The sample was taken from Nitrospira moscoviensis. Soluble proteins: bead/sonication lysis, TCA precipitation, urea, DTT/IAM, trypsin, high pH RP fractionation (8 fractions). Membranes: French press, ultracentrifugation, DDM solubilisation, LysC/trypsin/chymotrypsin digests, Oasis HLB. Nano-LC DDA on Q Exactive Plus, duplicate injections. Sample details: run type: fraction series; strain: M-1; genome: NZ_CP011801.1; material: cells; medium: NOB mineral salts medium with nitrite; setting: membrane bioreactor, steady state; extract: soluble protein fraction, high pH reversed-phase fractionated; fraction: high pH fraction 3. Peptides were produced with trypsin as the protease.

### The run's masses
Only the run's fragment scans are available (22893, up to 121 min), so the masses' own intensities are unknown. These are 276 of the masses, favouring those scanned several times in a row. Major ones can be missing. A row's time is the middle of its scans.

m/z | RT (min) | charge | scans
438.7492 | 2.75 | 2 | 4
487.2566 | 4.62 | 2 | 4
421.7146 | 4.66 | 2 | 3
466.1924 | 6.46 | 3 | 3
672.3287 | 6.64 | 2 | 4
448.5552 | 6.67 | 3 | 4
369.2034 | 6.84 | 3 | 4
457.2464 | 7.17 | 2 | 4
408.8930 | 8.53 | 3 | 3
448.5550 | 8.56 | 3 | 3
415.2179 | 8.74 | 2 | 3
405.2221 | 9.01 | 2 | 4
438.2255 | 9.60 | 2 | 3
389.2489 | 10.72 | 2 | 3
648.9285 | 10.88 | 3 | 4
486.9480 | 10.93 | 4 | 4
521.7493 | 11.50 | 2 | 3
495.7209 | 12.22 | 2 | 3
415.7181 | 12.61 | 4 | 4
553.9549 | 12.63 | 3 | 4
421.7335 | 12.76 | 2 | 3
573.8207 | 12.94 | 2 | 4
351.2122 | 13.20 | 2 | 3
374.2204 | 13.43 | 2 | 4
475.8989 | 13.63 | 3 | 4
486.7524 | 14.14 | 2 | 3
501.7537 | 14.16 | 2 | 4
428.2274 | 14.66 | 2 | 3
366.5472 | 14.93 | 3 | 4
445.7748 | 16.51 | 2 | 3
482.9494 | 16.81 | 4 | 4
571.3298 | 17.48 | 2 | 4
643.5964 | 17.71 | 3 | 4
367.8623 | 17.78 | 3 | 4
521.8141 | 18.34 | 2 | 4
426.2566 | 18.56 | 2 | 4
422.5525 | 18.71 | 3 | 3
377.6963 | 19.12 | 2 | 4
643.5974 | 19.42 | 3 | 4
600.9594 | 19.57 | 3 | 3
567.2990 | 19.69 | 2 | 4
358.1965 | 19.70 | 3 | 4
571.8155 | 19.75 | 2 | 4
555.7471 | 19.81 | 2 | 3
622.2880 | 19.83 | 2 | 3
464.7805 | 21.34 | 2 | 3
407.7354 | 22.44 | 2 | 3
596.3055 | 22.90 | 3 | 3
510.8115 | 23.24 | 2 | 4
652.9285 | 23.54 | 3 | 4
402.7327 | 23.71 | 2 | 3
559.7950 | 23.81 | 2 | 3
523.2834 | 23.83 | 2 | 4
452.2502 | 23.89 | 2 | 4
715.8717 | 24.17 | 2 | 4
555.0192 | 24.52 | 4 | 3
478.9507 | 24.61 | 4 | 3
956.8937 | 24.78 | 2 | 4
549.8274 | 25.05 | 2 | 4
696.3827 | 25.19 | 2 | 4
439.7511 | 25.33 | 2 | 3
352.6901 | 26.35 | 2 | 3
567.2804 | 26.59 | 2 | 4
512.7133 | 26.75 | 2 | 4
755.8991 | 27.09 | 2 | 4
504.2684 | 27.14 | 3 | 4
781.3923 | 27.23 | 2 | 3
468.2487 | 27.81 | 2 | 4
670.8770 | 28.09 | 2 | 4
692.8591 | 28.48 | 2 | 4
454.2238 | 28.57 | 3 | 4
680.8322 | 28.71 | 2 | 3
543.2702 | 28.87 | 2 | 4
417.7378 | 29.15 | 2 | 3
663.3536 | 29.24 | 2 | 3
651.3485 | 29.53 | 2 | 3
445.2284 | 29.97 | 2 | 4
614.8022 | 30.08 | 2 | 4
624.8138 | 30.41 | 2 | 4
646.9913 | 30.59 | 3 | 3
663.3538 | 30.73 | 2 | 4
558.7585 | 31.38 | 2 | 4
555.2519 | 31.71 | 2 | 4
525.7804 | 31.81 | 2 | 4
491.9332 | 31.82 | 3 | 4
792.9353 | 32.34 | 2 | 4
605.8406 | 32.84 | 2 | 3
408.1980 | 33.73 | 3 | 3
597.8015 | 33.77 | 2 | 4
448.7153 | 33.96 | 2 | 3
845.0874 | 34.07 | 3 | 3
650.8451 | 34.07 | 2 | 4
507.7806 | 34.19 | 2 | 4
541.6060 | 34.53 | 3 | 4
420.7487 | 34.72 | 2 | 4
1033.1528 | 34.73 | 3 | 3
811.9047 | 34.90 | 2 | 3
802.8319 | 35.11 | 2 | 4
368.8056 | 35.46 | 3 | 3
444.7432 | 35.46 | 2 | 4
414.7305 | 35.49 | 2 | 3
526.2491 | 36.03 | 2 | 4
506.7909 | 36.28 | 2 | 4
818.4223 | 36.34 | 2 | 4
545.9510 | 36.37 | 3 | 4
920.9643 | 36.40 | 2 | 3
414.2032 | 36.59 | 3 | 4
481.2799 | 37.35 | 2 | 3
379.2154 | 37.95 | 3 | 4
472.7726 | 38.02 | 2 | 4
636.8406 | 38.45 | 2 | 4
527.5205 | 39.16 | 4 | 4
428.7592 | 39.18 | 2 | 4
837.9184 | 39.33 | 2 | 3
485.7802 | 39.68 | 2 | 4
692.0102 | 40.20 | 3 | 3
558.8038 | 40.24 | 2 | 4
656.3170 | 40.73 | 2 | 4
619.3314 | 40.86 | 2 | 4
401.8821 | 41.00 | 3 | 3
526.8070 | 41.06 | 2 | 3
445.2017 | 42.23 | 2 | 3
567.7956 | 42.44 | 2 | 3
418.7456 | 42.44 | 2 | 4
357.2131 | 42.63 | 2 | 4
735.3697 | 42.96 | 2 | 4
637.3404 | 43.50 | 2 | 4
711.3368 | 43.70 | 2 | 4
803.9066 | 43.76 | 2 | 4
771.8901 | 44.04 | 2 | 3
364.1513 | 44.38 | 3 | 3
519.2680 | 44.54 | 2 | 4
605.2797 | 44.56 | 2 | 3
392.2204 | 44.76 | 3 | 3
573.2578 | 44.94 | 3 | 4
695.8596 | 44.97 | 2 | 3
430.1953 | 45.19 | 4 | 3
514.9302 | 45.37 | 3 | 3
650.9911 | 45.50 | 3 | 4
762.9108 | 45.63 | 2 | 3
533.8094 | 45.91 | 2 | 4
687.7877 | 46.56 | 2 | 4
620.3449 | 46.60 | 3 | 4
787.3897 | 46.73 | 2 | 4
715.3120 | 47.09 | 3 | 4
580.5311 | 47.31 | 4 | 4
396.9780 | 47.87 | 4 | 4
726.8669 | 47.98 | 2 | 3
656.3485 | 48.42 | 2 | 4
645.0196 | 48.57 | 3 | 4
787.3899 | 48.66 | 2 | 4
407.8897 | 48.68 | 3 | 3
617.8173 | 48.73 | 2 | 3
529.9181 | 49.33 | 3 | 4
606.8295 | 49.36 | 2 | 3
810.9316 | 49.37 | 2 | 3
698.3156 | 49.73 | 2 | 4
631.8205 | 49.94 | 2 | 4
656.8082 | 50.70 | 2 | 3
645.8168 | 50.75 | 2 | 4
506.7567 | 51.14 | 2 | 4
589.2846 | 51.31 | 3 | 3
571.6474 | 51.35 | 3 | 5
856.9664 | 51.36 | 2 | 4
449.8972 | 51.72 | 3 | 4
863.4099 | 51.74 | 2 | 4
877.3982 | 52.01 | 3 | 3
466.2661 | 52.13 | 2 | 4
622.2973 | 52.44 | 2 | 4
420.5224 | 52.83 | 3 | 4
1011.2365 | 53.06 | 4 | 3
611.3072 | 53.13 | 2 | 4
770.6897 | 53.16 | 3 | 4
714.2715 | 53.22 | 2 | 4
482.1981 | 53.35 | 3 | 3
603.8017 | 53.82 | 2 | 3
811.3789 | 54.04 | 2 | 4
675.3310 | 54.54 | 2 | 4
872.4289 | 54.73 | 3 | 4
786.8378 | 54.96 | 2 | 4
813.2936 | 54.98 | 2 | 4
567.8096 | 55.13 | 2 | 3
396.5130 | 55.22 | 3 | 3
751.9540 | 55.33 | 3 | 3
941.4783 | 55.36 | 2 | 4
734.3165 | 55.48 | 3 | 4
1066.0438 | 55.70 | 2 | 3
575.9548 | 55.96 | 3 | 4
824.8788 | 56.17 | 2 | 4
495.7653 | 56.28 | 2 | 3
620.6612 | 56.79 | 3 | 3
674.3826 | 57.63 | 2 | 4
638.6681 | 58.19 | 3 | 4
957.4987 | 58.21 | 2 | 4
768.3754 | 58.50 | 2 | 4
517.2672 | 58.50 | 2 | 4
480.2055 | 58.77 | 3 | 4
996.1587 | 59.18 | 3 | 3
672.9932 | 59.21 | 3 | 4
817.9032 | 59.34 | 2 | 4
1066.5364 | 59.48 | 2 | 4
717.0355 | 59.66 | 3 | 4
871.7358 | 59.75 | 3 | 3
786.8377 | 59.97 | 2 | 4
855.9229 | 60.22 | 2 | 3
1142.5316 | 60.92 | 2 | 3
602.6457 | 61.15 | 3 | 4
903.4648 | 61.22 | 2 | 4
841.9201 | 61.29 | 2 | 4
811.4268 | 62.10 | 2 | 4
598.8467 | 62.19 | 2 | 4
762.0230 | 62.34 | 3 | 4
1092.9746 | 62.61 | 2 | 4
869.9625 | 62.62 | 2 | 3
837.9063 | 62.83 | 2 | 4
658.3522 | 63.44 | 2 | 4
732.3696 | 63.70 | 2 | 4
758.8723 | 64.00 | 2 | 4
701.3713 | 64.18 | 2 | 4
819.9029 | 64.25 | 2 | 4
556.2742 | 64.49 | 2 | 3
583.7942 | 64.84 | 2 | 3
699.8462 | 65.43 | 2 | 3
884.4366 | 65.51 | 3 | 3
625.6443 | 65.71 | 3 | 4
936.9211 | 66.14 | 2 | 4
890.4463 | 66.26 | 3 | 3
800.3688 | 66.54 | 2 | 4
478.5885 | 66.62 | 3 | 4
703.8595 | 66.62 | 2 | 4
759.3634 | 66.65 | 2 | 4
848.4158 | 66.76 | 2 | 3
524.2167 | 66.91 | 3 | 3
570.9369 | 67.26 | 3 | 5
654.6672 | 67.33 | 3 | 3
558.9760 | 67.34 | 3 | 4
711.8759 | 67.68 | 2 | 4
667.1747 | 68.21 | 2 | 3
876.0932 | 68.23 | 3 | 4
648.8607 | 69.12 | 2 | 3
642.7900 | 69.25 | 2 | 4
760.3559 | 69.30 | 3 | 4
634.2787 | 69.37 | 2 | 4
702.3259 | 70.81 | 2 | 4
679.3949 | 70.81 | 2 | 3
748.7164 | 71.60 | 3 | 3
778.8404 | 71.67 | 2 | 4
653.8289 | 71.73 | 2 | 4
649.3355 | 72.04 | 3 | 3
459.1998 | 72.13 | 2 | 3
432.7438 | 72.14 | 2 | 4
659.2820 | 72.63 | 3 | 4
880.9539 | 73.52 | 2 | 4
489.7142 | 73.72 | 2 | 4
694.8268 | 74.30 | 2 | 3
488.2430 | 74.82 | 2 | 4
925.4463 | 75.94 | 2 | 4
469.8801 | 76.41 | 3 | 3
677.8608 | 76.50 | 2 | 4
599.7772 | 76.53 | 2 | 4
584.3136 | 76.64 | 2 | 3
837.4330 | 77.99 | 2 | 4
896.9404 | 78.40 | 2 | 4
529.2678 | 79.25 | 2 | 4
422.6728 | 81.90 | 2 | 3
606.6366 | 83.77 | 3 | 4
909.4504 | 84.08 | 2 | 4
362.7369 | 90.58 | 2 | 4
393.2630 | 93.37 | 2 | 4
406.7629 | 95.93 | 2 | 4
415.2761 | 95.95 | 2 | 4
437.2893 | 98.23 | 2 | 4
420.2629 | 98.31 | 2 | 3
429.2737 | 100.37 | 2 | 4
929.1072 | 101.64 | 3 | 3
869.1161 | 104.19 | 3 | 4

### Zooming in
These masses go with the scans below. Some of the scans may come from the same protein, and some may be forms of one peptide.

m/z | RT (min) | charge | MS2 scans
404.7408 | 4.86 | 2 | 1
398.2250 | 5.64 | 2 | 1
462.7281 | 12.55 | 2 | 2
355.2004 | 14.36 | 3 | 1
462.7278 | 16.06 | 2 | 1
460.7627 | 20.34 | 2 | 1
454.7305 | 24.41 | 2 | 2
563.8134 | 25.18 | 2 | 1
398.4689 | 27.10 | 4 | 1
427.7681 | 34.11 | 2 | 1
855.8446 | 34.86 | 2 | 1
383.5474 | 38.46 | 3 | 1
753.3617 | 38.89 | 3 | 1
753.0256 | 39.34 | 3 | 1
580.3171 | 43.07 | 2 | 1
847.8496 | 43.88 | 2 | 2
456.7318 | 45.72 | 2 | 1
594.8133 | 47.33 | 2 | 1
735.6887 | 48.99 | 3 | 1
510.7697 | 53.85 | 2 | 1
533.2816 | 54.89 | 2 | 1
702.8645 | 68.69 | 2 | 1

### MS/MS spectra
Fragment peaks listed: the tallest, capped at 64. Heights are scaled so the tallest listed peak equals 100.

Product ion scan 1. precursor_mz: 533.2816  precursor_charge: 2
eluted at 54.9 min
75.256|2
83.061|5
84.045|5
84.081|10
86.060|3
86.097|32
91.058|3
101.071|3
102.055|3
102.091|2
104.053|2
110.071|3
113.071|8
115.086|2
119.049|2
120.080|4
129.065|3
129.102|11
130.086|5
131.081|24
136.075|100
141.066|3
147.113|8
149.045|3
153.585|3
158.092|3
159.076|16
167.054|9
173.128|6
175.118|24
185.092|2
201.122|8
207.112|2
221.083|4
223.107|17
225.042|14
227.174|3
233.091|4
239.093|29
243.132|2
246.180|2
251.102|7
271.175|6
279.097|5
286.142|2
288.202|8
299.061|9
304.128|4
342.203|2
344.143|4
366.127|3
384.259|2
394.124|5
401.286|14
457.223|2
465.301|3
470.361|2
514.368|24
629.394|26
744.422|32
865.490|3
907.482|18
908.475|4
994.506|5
Plausible peptides: {"ASYDDIILR": 0.99}
From: Putative Polysaccharide export protein (NITMOv2_3416, A0A0K2GFS0)
Peaks accounted for: {"y1": 175.118, "y2": 288.202, "y3": 401.286, "y4": 514.368, "y5": 629.394, "y6": 744.422, "y7": 907.482, "y8": 994.506, "b2": 159.076, "y1-NH3": 158.092, "y2-NH3": 271.175, "y3-NH3": 384.259, "b2-H2O": 141.066, "b3-H2O": 304.128, "a2": 131.081, "int(SY-CO)": 223.107, "int(II)": 227.174, "int(SY-H2O)": 233.091, "int(SY)": 251.102, "int(YD)": 279.097, "int(DII)": 342.203, "int(DDI)": 344.143, "int(SYD)": 366.127, "int(YDD)": 394.124, "immonium L/I": 86.097, "immonium Y": 136.075}

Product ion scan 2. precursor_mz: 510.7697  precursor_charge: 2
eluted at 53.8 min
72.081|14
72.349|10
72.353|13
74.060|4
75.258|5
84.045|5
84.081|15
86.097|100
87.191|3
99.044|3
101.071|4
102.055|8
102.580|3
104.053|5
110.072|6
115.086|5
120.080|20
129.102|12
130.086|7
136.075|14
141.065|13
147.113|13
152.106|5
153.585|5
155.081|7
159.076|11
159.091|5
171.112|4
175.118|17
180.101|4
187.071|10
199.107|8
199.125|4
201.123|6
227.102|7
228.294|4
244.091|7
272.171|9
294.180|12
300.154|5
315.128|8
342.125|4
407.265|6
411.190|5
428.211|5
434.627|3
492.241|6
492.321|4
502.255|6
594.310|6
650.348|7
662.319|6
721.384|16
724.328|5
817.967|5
Plausible peptides: {"ADIANEIFK": 0.99}
From: Integration host factor subunit alpha (ihfA, A0A0K2GJN3)
Peaks accounted for: {"y1": 147.113, "y2": 294.180, "y3": 407.265, "y5": 650.348, "y6": 721.384, "b2": 187.071, "b3": 300.154, "y1-H2O": 129.102, "y1-NH3": 130.086, "a2": 159.076, "precursor-NH3++": 502.255, "int(NE)": 244.091, "int(ANE)": 315.128, "int(IANE)": 428.211, "immonium E-H2O": 84.045, "immonium K-NH3": 84.081, "immonium L/I": 86.097, "immonium E": 102.055, "immonium F": 120.080}

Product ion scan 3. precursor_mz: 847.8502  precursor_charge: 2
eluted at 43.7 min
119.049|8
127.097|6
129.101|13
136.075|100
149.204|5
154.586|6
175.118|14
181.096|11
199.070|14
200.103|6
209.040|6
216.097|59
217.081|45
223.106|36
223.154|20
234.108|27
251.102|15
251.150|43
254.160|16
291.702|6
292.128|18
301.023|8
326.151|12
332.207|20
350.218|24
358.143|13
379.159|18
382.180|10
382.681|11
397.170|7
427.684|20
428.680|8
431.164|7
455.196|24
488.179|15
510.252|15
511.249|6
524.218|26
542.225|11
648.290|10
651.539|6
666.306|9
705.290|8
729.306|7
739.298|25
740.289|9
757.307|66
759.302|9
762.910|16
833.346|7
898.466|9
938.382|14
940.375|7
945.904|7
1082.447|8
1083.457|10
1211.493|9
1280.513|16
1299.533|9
Plausible peptides: {"HLVC(+57.02)SC(+57.02)PPMESYQS": 0.99}
From: Glycine dehydrogenase (decarboxylating) (gcvP, A0A0K2G6R6)
Peaks accounted for: {"y2": 234.108, "y3": 397.170, "y8": 938.382, "b2": 251.150, "b3": 350.218, "b4": 510.252, "b6": 757.307, "b7++": 427.684, "b9": 1082.447, "b10": 1211.493, "y2-H2O": 216.097, "y2-NH3": 217.081, "y3-H2O": 379.159, "b3-H2O": 332.207, "b6-H2O": 739.298, "b11-H2O": 1280.513, "a2": 223.154, "int(SY-CO)": 223.106, "int(SY)": 251.102, "int(YQ)": 292.128, "int(PPM)": 326.151, "int(PME)": 358.143, "int(PPME)": 455.196, "int(PPMES)": 542.225, "int(PPMESY)": 705.290, "immonium Y": 136.075, "b9 isotope": 1083.457}

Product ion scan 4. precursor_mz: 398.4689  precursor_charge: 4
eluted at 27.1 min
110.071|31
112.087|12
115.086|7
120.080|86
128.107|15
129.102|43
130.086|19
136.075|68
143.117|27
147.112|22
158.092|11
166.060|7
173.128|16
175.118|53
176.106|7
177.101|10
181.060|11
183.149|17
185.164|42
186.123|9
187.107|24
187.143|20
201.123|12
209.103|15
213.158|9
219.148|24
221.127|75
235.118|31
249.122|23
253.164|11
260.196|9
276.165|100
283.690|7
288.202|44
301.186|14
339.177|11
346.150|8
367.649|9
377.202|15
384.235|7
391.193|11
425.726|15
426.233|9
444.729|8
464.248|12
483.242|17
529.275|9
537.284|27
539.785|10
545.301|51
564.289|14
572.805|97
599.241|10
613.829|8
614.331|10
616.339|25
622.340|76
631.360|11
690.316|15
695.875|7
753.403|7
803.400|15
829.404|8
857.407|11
Plausible peptides: {"VTFVAGKGEREELR": 0.99}
From: Penicillin-binding protein activator LpoB (NITMOv2_3177, A0A0K2GF46)
Peaks accounted for: {"y1": 175.118, "y2": 288.202, "y7++": 444.729, "y9++": 537.284, "y10++": 572.805, "y11++": 622.340, "y12++": 695.875, "y12+++": 464.248, "b2": 201.123, "y1-NH3": 158.092, "y10-NH3++": 564.289, "y11-NH3++": 613.829, "a2": 173.128, "immonium R-NH3": 112.087, "immonium F": 120.080, "y11-NH3++ isotope": 614.331}

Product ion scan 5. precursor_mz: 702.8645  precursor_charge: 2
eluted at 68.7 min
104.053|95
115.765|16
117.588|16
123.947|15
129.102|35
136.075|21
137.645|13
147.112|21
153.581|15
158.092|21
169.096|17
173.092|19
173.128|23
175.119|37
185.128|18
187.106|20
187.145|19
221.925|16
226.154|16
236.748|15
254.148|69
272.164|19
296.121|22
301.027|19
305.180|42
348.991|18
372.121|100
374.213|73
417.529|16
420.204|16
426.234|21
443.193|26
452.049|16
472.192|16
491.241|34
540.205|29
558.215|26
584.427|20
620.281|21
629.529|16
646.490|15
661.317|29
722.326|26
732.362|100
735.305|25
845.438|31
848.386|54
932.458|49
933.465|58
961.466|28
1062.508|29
Plausible peptides: {"GTIATILDEADGTK": 0.99}
From: Penicillin-binding protein activator LpoB (NITMOv2_3177, A0A0K2GF46)
Peaks accounted for: {"y1": 147.112, "y3": 305.180, "y4": 420.204, "y5": 491.241, "y6": 620.281, "y7": 735.305, "y8": 848.386, "y9": 961.466, "y10": 1062.508, "b3": 272.164, "y1-H2O": 129.102, "b3-H2O": 254.148, "b5-H2O": 426.234}

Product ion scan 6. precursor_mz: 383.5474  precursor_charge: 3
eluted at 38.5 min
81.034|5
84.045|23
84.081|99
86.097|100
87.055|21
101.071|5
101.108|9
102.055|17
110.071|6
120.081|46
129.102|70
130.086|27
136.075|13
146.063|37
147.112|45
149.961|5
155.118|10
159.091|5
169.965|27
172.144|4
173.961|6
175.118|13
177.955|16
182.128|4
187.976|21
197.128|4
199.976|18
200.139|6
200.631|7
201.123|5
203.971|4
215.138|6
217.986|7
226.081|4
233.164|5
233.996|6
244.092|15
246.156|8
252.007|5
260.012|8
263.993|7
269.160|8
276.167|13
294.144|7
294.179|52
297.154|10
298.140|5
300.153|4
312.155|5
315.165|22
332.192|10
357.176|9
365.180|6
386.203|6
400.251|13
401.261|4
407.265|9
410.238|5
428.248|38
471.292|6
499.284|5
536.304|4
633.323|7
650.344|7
Relative to scan 2, the neutral mass is about 128.10 Da heavier. Recurring here: scan 2's y1, y2, y3 and y5. Moved by the same mass: scan 2's b2 to 315.165 (b3 here), b3 to 428.248 (b4 here).
Plausible peptides: {"KADIANEIFK": 0.99}
From: Integration host factor subunit alpha (ihfA, A0A0K2GJN3)
Peaks accounted for: {"y1": 147.112, "y2": 294.179, "y3": 407.265, "y4": 536.304, "y5": 650.344, "b2": 200.139, "b3": 315.165, "b4": 428.248, "b5": 499.284, "y1-H2O": 129.102, "y1-NH3": 130.086, "y2-H2O": 276.167, "y5-NH3": 633.323, "b2-H2O": 182.128, "b3-H2O": 297.154, "b3-NH3": 298.140, "b4-H2O": 410.238, "a1": 101.108, "a2": 172.144, "a4": 400.251, "a5": 471.292, "int(NE-H2O)": 226.081, "int(NE)": 244.092, "int(ADI)": 300.153, "int(NEI)": 357.176, "immonium E-H2O": 84.045, "immonium K-NH3": 84.081, "immonium L/I": 86.097, "immonium N": 87.055, "immonium E": 102.055, "immonium F": 120.081}

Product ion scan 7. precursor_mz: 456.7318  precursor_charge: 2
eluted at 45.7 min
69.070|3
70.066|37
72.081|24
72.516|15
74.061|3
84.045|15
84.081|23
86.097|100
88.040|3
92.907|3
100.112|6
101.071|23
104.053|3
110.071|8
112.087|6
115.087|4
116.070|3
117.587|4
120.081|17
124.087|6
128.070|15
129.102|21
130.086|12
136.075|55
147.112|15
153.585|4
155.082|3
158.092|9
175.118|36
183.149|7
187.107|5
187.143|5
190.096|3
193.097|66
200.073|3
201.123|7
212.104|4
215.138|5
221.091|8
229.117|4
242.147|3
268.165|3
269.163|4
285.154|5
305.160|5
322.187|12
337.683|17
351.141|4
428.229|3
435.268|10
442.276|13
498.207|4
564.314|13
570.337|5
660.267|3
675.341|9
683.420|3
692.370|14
Plausible peptides: {"GYQELFR": 0.99}
From: Glycine dehydrogenase (decarboxylating) (gcvP, A0A0K2G6R6)
Peaks accounted for: {"y1": 175.118, "y2": 322.187, "y3": 435.268, "y4": 564.314, "y5": 692.370, "b2": 221.091, "y1-NH3": 158.092, "y2-NH3": 305.160, "y5-NH3": 675.341, "y5-H2O++": 337.683, "a2": 193.097, "immonium E-H2O": 84.045, "immonium L/I": 86.097, "immonium Q": 101.071, "immonium R-NH3": 112.087, "immonium F": 120.081, "immonium Y": 136.075}

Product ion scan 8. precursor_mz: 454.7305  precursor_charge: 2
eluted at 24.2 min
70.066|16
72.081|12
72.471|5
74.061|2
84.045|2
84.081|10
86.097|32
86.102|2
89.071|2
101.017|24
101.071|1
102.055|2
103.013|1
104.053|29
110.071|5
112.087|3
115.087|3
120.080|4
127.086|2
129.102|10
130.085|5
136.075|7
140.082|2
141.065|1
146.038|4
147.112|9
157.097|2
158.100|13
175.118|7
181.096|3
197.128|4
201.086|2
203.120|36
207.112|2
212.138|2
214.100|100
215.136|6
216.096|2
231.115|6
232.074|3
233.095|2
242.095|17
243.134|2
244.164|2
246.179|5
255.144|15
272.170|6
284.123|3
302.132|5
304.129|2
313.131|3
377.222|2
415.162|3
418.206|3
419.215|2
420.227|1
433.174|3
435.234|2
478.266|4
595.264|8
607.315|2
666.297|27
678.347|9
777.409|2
Plausible peptides: {"MVAETMVK": 0.99}
From: Penicillin-binding protein activator LpoB (NITMOv2_3177, A0A0K2GF46)
Peaks accounted for: {"y1": 147.112, "y2": 246.179, "y3": 377.222, "y4": 478.266, "y5": 607.315, "y6": 678.347, "y7": 777.409, "b2": 231.115, "y1-H2O": 129.102, "y1-NH3": 130.085, "a2": 203.120, "int(AET-H2O)": 284.123, "int(AET)": 302.132, "int(AETM)": 433.174, "immonium V": 72.081, "immonium T": 74.061, "immonium E-H2O": 84.045, "immonium K-NH3": 84.081, "immonium E": 102.055, "immonium M": 104.053}

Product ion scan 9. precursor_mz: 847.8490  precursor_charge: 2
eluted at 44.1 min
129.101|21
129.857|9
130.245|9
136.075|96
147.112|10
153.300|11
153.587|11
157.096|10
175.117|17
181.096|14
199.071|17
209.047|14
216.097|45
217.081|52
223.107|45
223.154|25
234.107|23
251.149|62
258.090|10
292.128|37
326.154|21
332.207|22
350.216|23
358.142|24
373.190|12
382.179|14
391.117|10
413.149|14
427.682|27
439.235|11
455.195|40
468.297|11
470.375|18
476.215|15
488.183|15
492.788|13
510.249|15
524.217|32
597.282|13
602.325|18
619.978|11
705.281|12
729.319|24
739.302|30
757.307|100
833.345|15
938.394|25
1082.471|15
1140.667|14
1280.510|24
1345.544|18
Same precursor as scan 3 and at about the same time. Recurring here: scan 3's b2, b3, b4, b6, b7++, b9, y2 and y8.
Plausible peptides: {"HLVC(+57.02)SC(+57.02)PPMESYQS": 0.99}
From: Glycine dehydrogenase (decarboxylating) (gcvP, A0A0K2G6R6)
Peaks accounted for: {"y2": 234.107, "y8": 938.394, "b2": 251.149, "b3": 350.216, "b4": 510.249, "b5": 597.282, "b6": 757.307, "b7++": 427.682, "b8++": 476.215, "b9": 1082.471, "y2-H2O": 216.097, "y2-NH3": 217.081, "b3-H2O": 332.207, "b6-H2O": 739.302, "b11-H2O": 1280.510, "a2": 223.154, "a6": 729.319, "int(C(+57.02)P)": 258.090, "int(YQ)": 292.128, "int(PPM)": 326.154, "int(PME)": 358.142, "int(LVC(+57.02))": 373.190, "int(PPME)": 455.195, "immonium Y": 136.075}

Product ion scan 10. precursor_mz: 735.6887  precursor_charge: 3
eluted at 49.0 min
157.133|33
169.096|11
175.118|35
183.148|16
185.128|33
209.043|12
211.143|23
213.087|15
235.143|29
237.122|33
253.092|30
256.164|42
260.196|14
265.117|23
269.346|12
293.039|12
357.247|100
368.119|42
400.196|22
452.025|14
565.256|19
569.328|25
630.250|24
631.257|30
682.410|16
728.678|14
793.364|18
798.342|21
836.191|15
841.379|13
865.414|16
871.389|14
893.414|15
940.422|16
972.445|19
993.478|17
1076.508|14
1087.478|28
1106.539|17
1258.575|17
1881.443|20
Plausible peptides: {"YVHDDPAAATEQSHLPDPLK isolated at M+1": 0.90}
From: Replication-associated recombination protein A (NITMOv2_4058, A0A0K2GIL3)
Peaks accounted for: {"y2": 260.196, "y3": 357.247, "y5": 569.328, "y6": 682.410, "b3": 400.196, "b5": 630.250, "b7": 798.342, "b9": 940.422, "a2": 235.143, "int(HDD)": 368.119, "b5 isotope": 631.257}

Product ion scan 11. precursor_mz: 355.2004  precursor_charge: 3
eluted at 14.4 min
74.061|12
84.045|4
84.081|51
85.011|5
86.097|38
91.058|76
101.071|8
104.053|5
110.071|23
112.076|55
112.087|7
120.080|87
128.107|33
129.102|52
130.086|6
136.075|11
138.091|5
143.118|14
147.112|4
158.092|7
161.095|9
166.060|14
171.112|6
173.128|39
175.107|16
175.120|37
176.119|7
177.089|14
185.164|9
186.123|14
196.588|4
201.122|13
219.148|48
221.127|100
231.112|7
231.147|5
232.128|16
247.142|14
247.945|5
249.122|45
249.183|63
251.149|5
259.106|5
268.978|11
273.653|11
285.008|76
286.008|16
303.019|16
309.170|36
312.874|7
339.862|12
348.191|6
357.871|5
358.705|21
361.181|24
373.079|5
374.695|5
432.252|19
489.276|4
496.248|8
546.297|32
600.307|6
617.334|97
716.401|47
Relative to scan 4, this peptide measures about 527.27 Da lighter. Shared peaks include that scan's b2 and y1. Moved by the same mass, divided by the ion's charge: that scan's y9++ to 273.653 (y5++ here), y10++ to 309.170 (y6++ here), y11++ to 358.705 (y7++ here).
Plausible peptides: {"VTFVAGKGER": 0.99}
From: Penicillin-binding protein activator LpoB (NITMOv2_3177, A0A0K2GF46)
Peaks accounted for: {"y1": 175.120, "y3": 361.181, "y4": 489.276, "y5": 546.297, "y5++": 273.653, "y6": 617.334, "y6++": 309.170, "y7": 716.401, "y7++": 358.705, "b2": 201.122, "b3": 348.191, "y1-NH3": 158.092, "y6-NH3": 600.307, "a2": 173.128, "immonium T": 74.061, "immonium E-H2O": 84.045, "immonium K-NH3": 84.081, "immonium R-NH3": 112.087, "immonium F": 120.080}

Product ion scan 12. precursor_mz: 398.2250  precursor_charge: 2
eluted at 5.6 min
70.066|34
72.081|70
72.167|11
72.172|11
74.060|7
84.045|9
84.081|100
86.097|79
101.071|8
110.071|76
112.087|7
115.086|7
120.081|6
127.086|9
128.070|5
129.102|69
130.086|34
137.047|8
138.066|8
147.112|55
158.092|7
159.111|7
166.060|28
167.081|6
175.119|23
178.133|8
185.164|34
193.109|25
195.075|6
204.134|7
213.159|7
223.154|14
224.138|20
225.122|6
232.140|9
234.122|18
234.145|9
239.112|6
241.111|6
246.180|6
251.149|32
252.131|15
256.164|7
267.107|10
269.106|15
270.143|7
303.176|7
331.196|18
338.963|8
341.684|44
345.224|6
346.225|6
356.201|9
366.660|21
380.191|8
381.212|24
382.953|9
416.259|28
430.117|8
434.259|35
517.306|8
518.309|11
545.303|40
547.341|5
Plausible peptides: {"LHELAGR": 0.99}
From: Uncharacterized protein (NITMOv2_3930, A0A0K2GH79)
Peaks accounted for: {"y1": 175.119, "y2": 232.140, "y3": 303.176, "y4": 416.259, "y5": 545.303, "y6++": 341.684, "b2": 251.149, "b3": 380.191, "y1-NH3": 158.092, "a2": 223.154, "immonium E-H2O": 84.045, "immonium L/I": 86.097, "immonium H": 110.071, "immonium R-NH3": 112.087}

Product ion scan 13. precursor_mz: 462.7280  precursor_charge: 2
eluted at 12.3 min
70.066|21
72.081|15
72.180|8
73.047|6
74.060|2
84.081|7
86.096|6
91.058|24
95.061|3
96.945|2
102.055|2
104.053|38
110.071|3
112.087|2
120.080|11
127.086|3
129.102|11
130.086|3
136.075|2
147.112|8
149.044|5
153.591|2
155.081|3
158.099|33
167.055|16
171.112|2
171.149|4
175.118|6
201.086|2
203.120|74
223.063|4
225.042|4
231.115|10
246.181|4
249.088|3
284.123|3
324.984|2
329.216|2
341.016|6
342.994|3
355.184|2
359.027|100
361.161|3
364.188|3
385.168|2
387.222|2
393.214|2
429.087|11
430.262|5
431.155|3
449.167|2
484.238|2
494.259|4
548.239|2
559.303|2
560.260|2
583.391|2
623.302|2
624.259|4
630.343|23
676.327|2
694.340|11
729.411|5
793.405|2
Relative to scan 8, the neutral mass is about 16.00 Da heavier. Recurring here: scan 8's b2, y1 and y2. Moved by the same mass: scan 8's y3 to 393.214, y4 to 494.259, y5 to 623.302, y6 to 694.340, y7 to 793.405.
Plausible peptides: {"MVAETM(+15.99)VK": 0.99}
From: Penicillin-binding protein activator LpoB (NITMOv2_3177, A0A0K2GF46)
Peaks accounted for: {"y1": 147.112, "y2": 246.181, "y3": 393.214, "y4": 494.259, "y5": 623.302, "y6": 694.340, "y7": 793.405, "b2": 231.115, "y1-H2O": 129.102, "y1-NH3": 130.086, "y3-CH4SO": 329.216, "y4-CH4SO": 430.262, "y5-CH4SO": 559.303, "y6-CH4SO": 630.343, "y6-H2O": 676.327, "y7-CH4SO": 729.411, "a2": 203.120, "int(AETM(+15.99))": 449.167, "immonium V": 72.081, "immonium T": 74.060, "immonium K-NH3": 84.081, "immonium E": 102.055, "immonium M": 104.053}

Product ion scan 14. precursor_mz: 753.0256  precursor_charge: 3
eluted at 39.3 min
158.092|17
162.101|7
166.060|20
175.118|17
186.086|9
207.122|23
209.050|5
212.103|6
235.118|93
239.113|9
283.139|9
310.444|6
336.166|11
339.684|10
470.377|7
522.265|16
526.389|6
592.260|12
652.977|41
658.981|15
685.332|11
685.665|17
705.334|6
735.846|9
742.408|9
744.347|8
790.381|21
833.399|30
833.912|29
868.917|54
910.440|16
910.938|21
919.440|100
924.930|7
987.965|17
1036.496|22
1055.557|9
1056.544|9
Plausible peptides: {"NAPHTASAVTANEWERPYSR": 0.90}
From: Glycine dehydrogenase (decarboxylating) (gcvP, A0A0K2G6R6)
Peaks accounted for: {"y1": 175.118, "y4": 522.265, "y5++": 339.684, "y14++": 833.399, "y15++": 868.917, "y16++": 919.440, "y17++": 987.965, "y17+++": 658.981, "y18++": 1036.496, "b2": 186.086, "b3": 283.139, "y6-NH3": 790.381, "y16-H2O++": 910.440, "a2": 158.092, "int(PH-CO)": 207.122, "int(PH)": 235.118, "int(HT)": 239.113, "int(PHT)": 336.166, "y16-H2O++ isotope": 910.938}

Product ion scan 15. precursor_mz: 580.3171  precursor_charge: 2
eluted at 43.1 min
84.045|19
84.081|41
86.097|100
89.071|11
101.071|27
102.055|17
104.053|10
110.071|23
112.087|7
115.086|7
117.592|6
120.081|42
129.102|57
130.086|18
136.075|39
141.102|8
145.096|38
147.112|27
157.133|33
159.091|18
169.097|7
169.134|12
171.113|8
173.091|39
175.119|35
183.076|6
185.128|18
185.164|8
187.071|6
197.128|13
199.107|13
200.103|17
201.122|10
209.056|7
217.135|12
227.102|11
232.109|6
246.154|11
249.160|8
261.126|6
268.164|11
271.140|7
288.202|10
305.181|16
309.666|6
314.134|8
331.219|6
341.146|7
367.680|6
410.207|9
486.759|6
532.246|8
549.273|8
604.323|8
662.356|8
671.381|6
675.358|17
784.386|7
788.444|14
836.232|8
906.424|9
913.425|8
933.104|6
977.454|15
Plausible peptides: {"TAAQLADAIASK": 0.99}
From: Putative Polysaccharide export protein (NITMOv2_3416, A0A0K2GFS0)
Peaks accounted for: {"y1": 147.112, "y3": 305.181, "y6": 604.323, "y7": 675.358, "y8": 788.444, "b2": 173.091, "y1-H2O": 129.102, "y1-NH3": 130.086, "a2": 145.096, "int(AAQ)": 271.140, "immonium Q-NH3": 84.045, "immonium K-NH3": 84.081, "immonium L/I": 86.097, "immonium Q": 101.071}

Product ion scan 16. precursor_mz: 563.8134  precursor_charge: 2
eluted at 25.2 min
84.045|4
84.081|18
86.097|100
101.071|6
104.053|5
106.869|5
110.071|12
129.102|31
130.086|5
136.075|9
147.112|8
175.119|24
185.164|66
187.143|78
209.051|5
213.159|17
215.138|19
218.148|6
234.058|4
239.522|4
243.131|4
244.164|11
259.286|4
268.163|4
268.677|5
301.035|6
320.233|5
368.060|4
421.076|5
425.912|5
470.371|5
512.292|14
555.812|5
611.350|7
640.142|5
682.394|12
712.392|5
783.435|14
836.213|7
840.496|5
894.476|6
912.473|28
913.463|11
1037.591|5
Plausible peptides: {"TLETAVTHVR": 0.99}
From: Ribosome maturation factor RimM (rimM, A0A0K2GG81)
Peaks accounted for: {"y1": 175.119, "y4": 512.292, "y5": 611.350, "y6": 682.394, "y7": 783.435, "y8": 912.473, "b2": 215.138, "y8-H2O": 894.476, "a2": 187.143, "int(LE)": 243.131, "immonium E-H2O": 84.045, "immonium L/I": 86.097, "immonium H": 110.071}

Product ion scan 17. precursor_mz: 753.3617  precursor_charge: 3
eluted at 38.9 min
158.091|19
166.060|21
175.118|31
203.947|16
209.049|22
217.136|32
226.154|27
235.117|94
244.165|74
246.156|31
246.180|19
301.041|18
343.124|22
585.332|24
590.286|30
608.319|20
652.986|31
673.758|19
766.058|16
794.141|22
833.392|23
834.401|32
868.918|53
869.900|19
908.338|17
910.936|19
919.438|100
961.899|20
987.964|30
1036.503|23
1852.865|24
Plausible peptides: {"NAPHTASAVTANEWERPYSR isolated at M+1": 0.90}
From: Glycine dehydrogenase (decarboxylating) (gcvP, A0A0K2G6R6)
Peaks accounted for: {"y1": 175.118, "y14++": 833.392, "y15++": 868.918, "y16++": 919.438, "y17++": 987.964, "y18++": 1036.503, "y16-NH3++": 910.936, "a2": 158.091}

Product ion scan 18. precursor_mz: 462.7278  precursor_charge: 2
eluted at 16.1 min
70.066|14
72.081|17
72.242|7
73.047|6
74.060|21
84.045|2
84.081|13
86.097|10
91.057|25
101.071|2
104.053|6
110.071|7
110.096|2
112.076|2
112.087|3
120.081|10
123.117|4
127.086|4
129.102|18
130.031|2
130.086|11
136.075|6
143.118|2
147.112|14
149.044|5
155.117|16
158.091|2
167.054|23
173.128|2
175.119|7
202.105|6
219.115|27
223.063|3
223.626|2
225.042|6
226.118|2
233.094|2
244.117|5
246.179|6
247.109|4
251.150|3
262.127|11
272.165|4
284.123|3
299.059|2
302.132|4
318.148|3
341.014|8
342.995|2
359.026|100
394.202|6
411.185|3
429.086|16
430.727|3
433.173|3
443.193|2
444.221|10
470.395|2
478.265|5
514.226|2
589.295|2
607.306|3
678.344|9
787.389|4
Against scan 8, the neutral mass is about 15.99 Da heavier. Shared peaks include that scan's y1, y2, y4, y5 and y6. Shifted by that mass: scan 8's b2 to 247.109.
Plausible peptides: {"M(+15.99)VAETMVK": 0.99}
From: Penicillin-binding protein activator LpoB (NITMOv2_3177, A0A0K2GF46)
Peaks accounted for: {"y1": 147.112, "y2": 246.179, "y4": 478.265, "y5": 607.306, "y6": 678.344, "b2": 247.109, "b3": 318.148, "y1-H2O": 129.102, "y1-NH3": 130.086, "y5-H2O": 589.295, "a2": 219.115, "precursor-CH4SO++": 430.727, "int(AET-H2O)": 284.123, "int(AET)": 302.132, "int(AETM)": 433.173, "immonium V": 72.081, "immonium T": 74.060, "immonium E-H2O": 84.045, "immonium K-NH3": 84.081, "immonium M": 104.053}

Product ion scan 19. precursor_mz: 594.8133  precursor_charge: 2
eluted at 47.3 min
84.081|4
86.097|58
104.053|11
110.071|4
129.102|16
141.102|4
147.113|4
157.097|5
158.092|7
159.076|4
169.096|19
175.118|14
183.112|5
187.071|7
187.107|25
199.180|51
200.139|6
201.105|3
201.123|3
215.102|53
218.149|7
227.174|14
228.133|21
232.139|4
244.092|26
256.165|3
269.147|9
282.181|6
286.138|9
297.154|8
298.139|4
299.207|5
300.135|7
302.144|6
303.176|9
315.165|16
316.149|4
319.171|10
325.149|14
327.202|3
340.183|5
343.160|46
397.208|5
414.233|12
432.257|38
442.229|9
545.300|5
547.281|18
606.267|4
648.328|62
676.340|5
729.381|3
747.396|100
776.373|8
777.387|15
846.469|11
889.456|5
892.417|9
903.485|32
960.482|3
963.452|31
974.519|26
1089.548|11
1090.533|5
Plausible peptides: {"VDAGVVTDLSGR": 0.99}
From: Penicillin-binding protein activator LpoB (NITMOv2_3177, A0A0K2GF46)
Peaks accounted for: {"y1": 175.118, "y2": 232.139, "y3": 319.171, "y4": 432.257, "y5": 547.281, "y6": 648.328, "y7": 747.396, "y8": 846.469, "y9": 903.485, "y10": 974.519, "y11": 1089.548, "b2": 215.102, "b3": 286.138, "b4": 343.160, "b5": 442.229, "y1-NH3": 158.092, "y3-NH3": 302.144, "y7-H2O": 729.381, "b4-H2O": 325.149, "a2": 187.107, "a4": 315.165, "a5": 414.233, "int(GV-CO)": 129.102, "int(GV)": 157.097, "int(DA-CO)": 159.076, "int(VT-H2O)": 183.112, "int(DA)": 187.071, "int(VT)": 201.123, "int(AGV)": 228.133, "int(DAG)": 244.092, "int(GVV)": 256.165, "int(VTD-H2O)": 298.139, "int(VTD)": 316.149, "int(AGVV)": 327.202, "immonium L/I": 86.097}
Probably co-isolated: LIADTMIEQR, 2+, precursor 595.31. Ions: b2 227.174, y2 303.176, y4 545.300, y5 676.340, y6 777.387, y7 892.417, y8 963.452

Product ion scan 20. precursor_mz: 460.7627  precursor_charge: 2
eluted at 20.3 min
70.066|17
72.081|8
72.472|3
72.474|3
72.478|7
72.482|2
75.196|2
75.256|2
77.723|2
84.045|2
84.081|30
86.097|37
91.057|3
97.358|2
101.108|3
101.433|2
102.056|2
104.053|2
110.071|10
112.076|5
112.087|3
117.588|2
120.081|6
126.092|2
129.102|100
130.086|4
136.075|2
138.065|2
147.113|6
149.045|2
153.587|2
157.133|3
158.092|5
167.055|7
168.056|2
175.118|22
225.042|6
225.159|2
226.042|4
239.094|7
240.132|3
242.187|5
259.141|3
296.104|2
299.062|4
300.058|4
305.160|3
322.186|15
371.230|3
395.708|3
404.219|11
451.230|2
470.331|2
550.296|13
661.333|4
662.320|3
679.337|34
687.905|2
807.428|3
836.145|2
Plausible peptides: {"LKEVEFR": 0.99}
From: Uncharacterized protein (NITMOv2_3930, A0A0K2GH79)
Peaks accounted for: {"y1": 175.118, "y2": 322.186, "y3": 451.230, "y4": 550.296, "y5": 679.337, "y6": 807.428, "y6++": 404.219, "b2": 242.187, "b3": 371.230, "y1-NH3": 158.092, "y2-NH3": 305.160, "y5-H2O": 661.333, "y6-NH3++": 395.708, "b2-NH3": 225.159, "immonium V": 72.081, "immonium E-H2O": 84.045, "immonium K-NH3": 84.081, "immonium L/I": 86.097, "immonium K": 101.108, "immonium E": 102.056, "immonium R-NH3": 112.087, "immonium F": 120.081}

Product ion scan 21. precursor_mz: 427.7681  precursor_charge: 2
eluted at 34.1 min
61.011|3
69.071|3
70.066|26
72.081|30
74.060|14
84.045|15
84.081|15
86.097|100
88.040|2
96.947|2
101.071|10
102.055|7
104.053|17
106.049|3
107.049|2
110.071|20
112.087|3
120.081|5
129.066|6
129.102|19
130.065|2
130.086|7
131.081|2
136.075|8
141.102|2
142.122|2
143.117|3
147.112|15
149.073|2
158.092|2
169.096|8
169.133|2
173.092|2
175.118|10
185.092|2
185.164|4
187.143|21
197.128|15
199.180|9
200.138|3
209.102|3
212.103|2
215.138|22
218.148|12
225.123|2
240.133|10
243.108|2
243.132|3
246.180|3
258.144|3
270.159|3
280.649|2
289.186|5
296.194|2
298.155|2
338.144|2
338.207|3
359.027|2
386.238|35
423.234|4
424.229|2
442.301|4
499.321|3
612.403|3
Plausible peptides: {"EILIPAAK": 0.99}
From: Ribosome maturation factor RimM (rimM, A0A0K2GG81)
Peaks accounted for: {"y1": 147.112, "y2": 218.148, "y3": 289.186, "y4": 386.238, "y5": 499.321, "y6": 612.403, "b2": 243.132, "y1-H2O": 129.102, "y1-NH3": 130.086, "y2-H2O": 200.138, "b2-H2O": 225.123, "b3-H2O": 338.207, "a1": 102.055, "a2": 215.138, "int(PA-CO)": 141.102, "int(PA)": 169.096, "int(PAA)": 240.133, "immonium P": 70.066, "immonium E-H2O": 84.045, "immonium K-NH3": 84.081, "immonium L/I": 86.097}

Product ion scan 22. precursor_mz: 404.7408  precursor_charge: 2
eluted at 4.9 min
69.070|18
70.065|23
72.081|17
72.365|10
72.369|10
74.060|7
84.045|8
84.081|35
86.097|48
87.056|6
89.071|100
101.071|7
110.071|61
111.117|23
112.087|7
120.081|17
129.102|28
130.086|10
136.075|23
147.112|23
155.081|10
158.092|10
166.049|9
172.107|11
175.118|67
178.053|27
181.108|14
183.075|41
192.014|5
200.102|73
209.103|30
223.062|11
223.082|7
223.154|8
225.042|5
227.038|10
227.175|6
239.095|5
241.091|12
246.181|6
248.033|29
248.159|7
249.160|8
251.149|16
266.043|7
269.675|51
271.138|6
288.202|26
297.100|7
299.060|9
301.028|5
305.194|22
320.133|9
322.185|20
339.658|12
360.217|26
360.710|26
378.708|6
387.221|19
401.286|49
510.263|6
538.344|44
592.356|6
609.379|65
Plausible peptides: {"AQAHLIR": 0.99}
From: Putative 23S rRNA methyltransferase RlmB (NITMOv2_3165, A0A0K2GFD9)
Peaks accounted for: {"y1": 175.118, "y2": 288.202, "y3": 401.286, "y4": 538.344, "y4++": 269.675, "y5": 609.379, "y5++": 305.194, "b2": 200.102, "b3": 271.138, "y1-NH3": 158.092, "y5-NH3": 592.356, "y6-NH3++": 360.710, "b2-NH3": 183.075, "a2": 172.107, "int(AH-CO)": 181.108, "int(AH)": 209.103, "int(HL-CO)": 223.154, "int(LI)": 227.175, "int(HL)": 251.149, "int(AHL)": 322.185, "immonium Q-NH3": 84.045, "immonium L/I": 86.097, "immonium Q": 101.071, "immonium H": 110.071, "immonium R-NH3": 112.087}

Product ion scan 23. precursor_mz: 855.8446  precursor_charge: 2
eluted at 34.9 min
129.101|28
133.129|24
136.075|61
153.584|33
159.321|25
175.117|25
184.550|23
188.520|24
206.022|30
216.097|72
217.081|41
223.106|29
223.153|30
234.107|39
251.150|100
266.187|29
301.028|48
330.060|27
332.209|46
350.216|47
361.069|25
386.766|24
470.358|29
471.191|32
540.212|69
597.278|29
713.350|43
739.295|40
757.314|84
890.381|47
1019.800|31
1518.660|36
Relative to scan 3, the neutral mass is about 15.99 Da heavier. The peaks in common include scan 3's b2, b3, b6 and y2.
Plausible peptides: {"HLVC(+57.02)SC(+57.02)PPM(+15.99)ESYQS": 0.90}
From: Glycine dehydrogenase (decarboxylating) (gcvP, A0A0K2G6R6)
Peaks accounted for: {"y2": 234.107, "b2": 251.150, "b3": 350.216, "b5": 597.278, "b6": 757.314, "b12++": 739.295, "y2-H2O": 216.097, "y2-NH3": 217.081, "y8-CH4SO": 890.381, "b3-H2O": 332.209, "a2": 223.153, "int(PPM(+15.99)E)": 471.191, "immonium Y": 136.075}

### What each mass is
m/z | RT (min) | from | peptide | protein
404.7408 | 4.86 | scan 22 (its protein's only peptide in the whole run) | AQAHLIR | Putative 23S rRNA methyltransferase RlmB (A0A0K2GFD9) (rests on one peptide)
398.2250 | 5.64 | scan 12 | LHELAGR | Uncharacterized protein (A0A0K2GH79)
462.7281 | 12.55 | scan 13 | MVAETM(+15.99)VK | Penicillin-binding protein activator LpoB (A0A0K2GF46)
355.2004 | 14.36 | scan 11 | VTFVAGKGER | Penicillin-binding protein activator LpoB (A0A0K2GF46)
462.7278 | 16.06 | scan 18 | M(+15.99)VAETMVK | Penicillin-binding protein activator LpoB (A0A0K2GF46)
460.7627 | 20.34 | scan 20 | LKEVEFR | Uncharacterized protein (A0A0K2GH79)
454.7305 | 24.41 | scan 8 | MVAETMVK | Penicillin-binding protein activator LpoB (A0A0K2GF46)
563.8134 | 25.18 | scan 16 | TLETAVTHVR | rimM
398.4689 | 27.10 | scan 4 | VTFVAGKGEREELR | Penicillin-binding protein activator LpoB (A0A0K2GF46)
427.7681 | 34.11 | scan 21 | EILIPAAK | rimM
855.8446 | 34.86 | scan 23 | HLVC(+57.02)SC(+57.02)PPM(+15.99)ESYQS | gcvP
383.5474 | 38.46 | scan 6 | KADIANEIFK | ihfA
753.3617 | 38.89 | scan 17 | NAPHTASAVTANEWERPYSR isolated at M+1 | gcvP
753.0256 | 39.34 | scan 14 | NAPHTASAVTANEWERPYSR | gcvP
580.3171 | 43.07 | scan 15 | TAAQLADAIASK | Putative Polysaccharide export protein (A0A0K2GFS0)
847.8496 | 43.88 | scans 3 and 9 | HLVC(+57.02)SC(+57.02)PPMESYQS | gcvP
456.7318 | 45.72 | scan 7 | GYQELFR | gcvP
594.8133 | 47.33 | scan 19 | VDAGVVTDLSGR | Penicillin-binding protein activator LpoB (A0A0K2GF46)
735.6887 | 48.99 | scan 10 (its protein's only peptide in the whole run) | YVHDDPAAATEQSHLPDPLK isolated at M+1 | Replication-associated recombination protein A (A0A0K2GIL3) (rests on one peptide)
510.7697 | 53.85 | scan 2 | ADIANEIFK | ihfA
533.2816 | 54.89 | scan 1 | ASYDDIILR | Putative Polysaccharide export protein (A0A0K2GFS0)
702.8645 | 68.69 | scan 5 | GTIATILDEADGTK | Penicillin-binding protein activator LpoB (A0A0K2GF46)

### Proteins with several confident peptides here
- Scans 1 and 15: 2 peptides of Putative Polysaccharide export protein (NITMOv2_3416, A0A0K2GFS0). These scans cover residues 100-111 and 189-197 of its 223 residues.
- Scans 2 and 6: 2 peptides of Integration host factor subunit alpha (ihfA, A0A0K2GJN3). These scans cover residues 3-12 of its 91 residues.
- Scans 3, 7, 9, 14, 17 and 23: 3 peptides of Glycine dehydrogenase (decarboxylating) (gcvP, A0A0K2G6R6). These scans cover residues 546-552, 900-919 and 949-962 of its 962 residues.
- Scans 4, 5, 8, 11, 13, 18 and 19: 5 peptides of Penicillin-binding protein activator LpoB (NITMOv2_3177, A0A0K2GF46). These scans cover residues 31-42, 50-57, 110-123 and 153-166 of its 203 residues.
- Scans 12 and 20: 2 peptides of Uncharacterized protein (NITMOv2_3930, A0A0K2GH79). These scans cover residues 14-20 and 63-69 of its 79 residues.
- Scans 16 and 21: 2 peptides of Ribosome maturation factor RimM (rimM, A0A0K2GG81). These scans cover residues 50-59 and 142-149 of its 172 residues.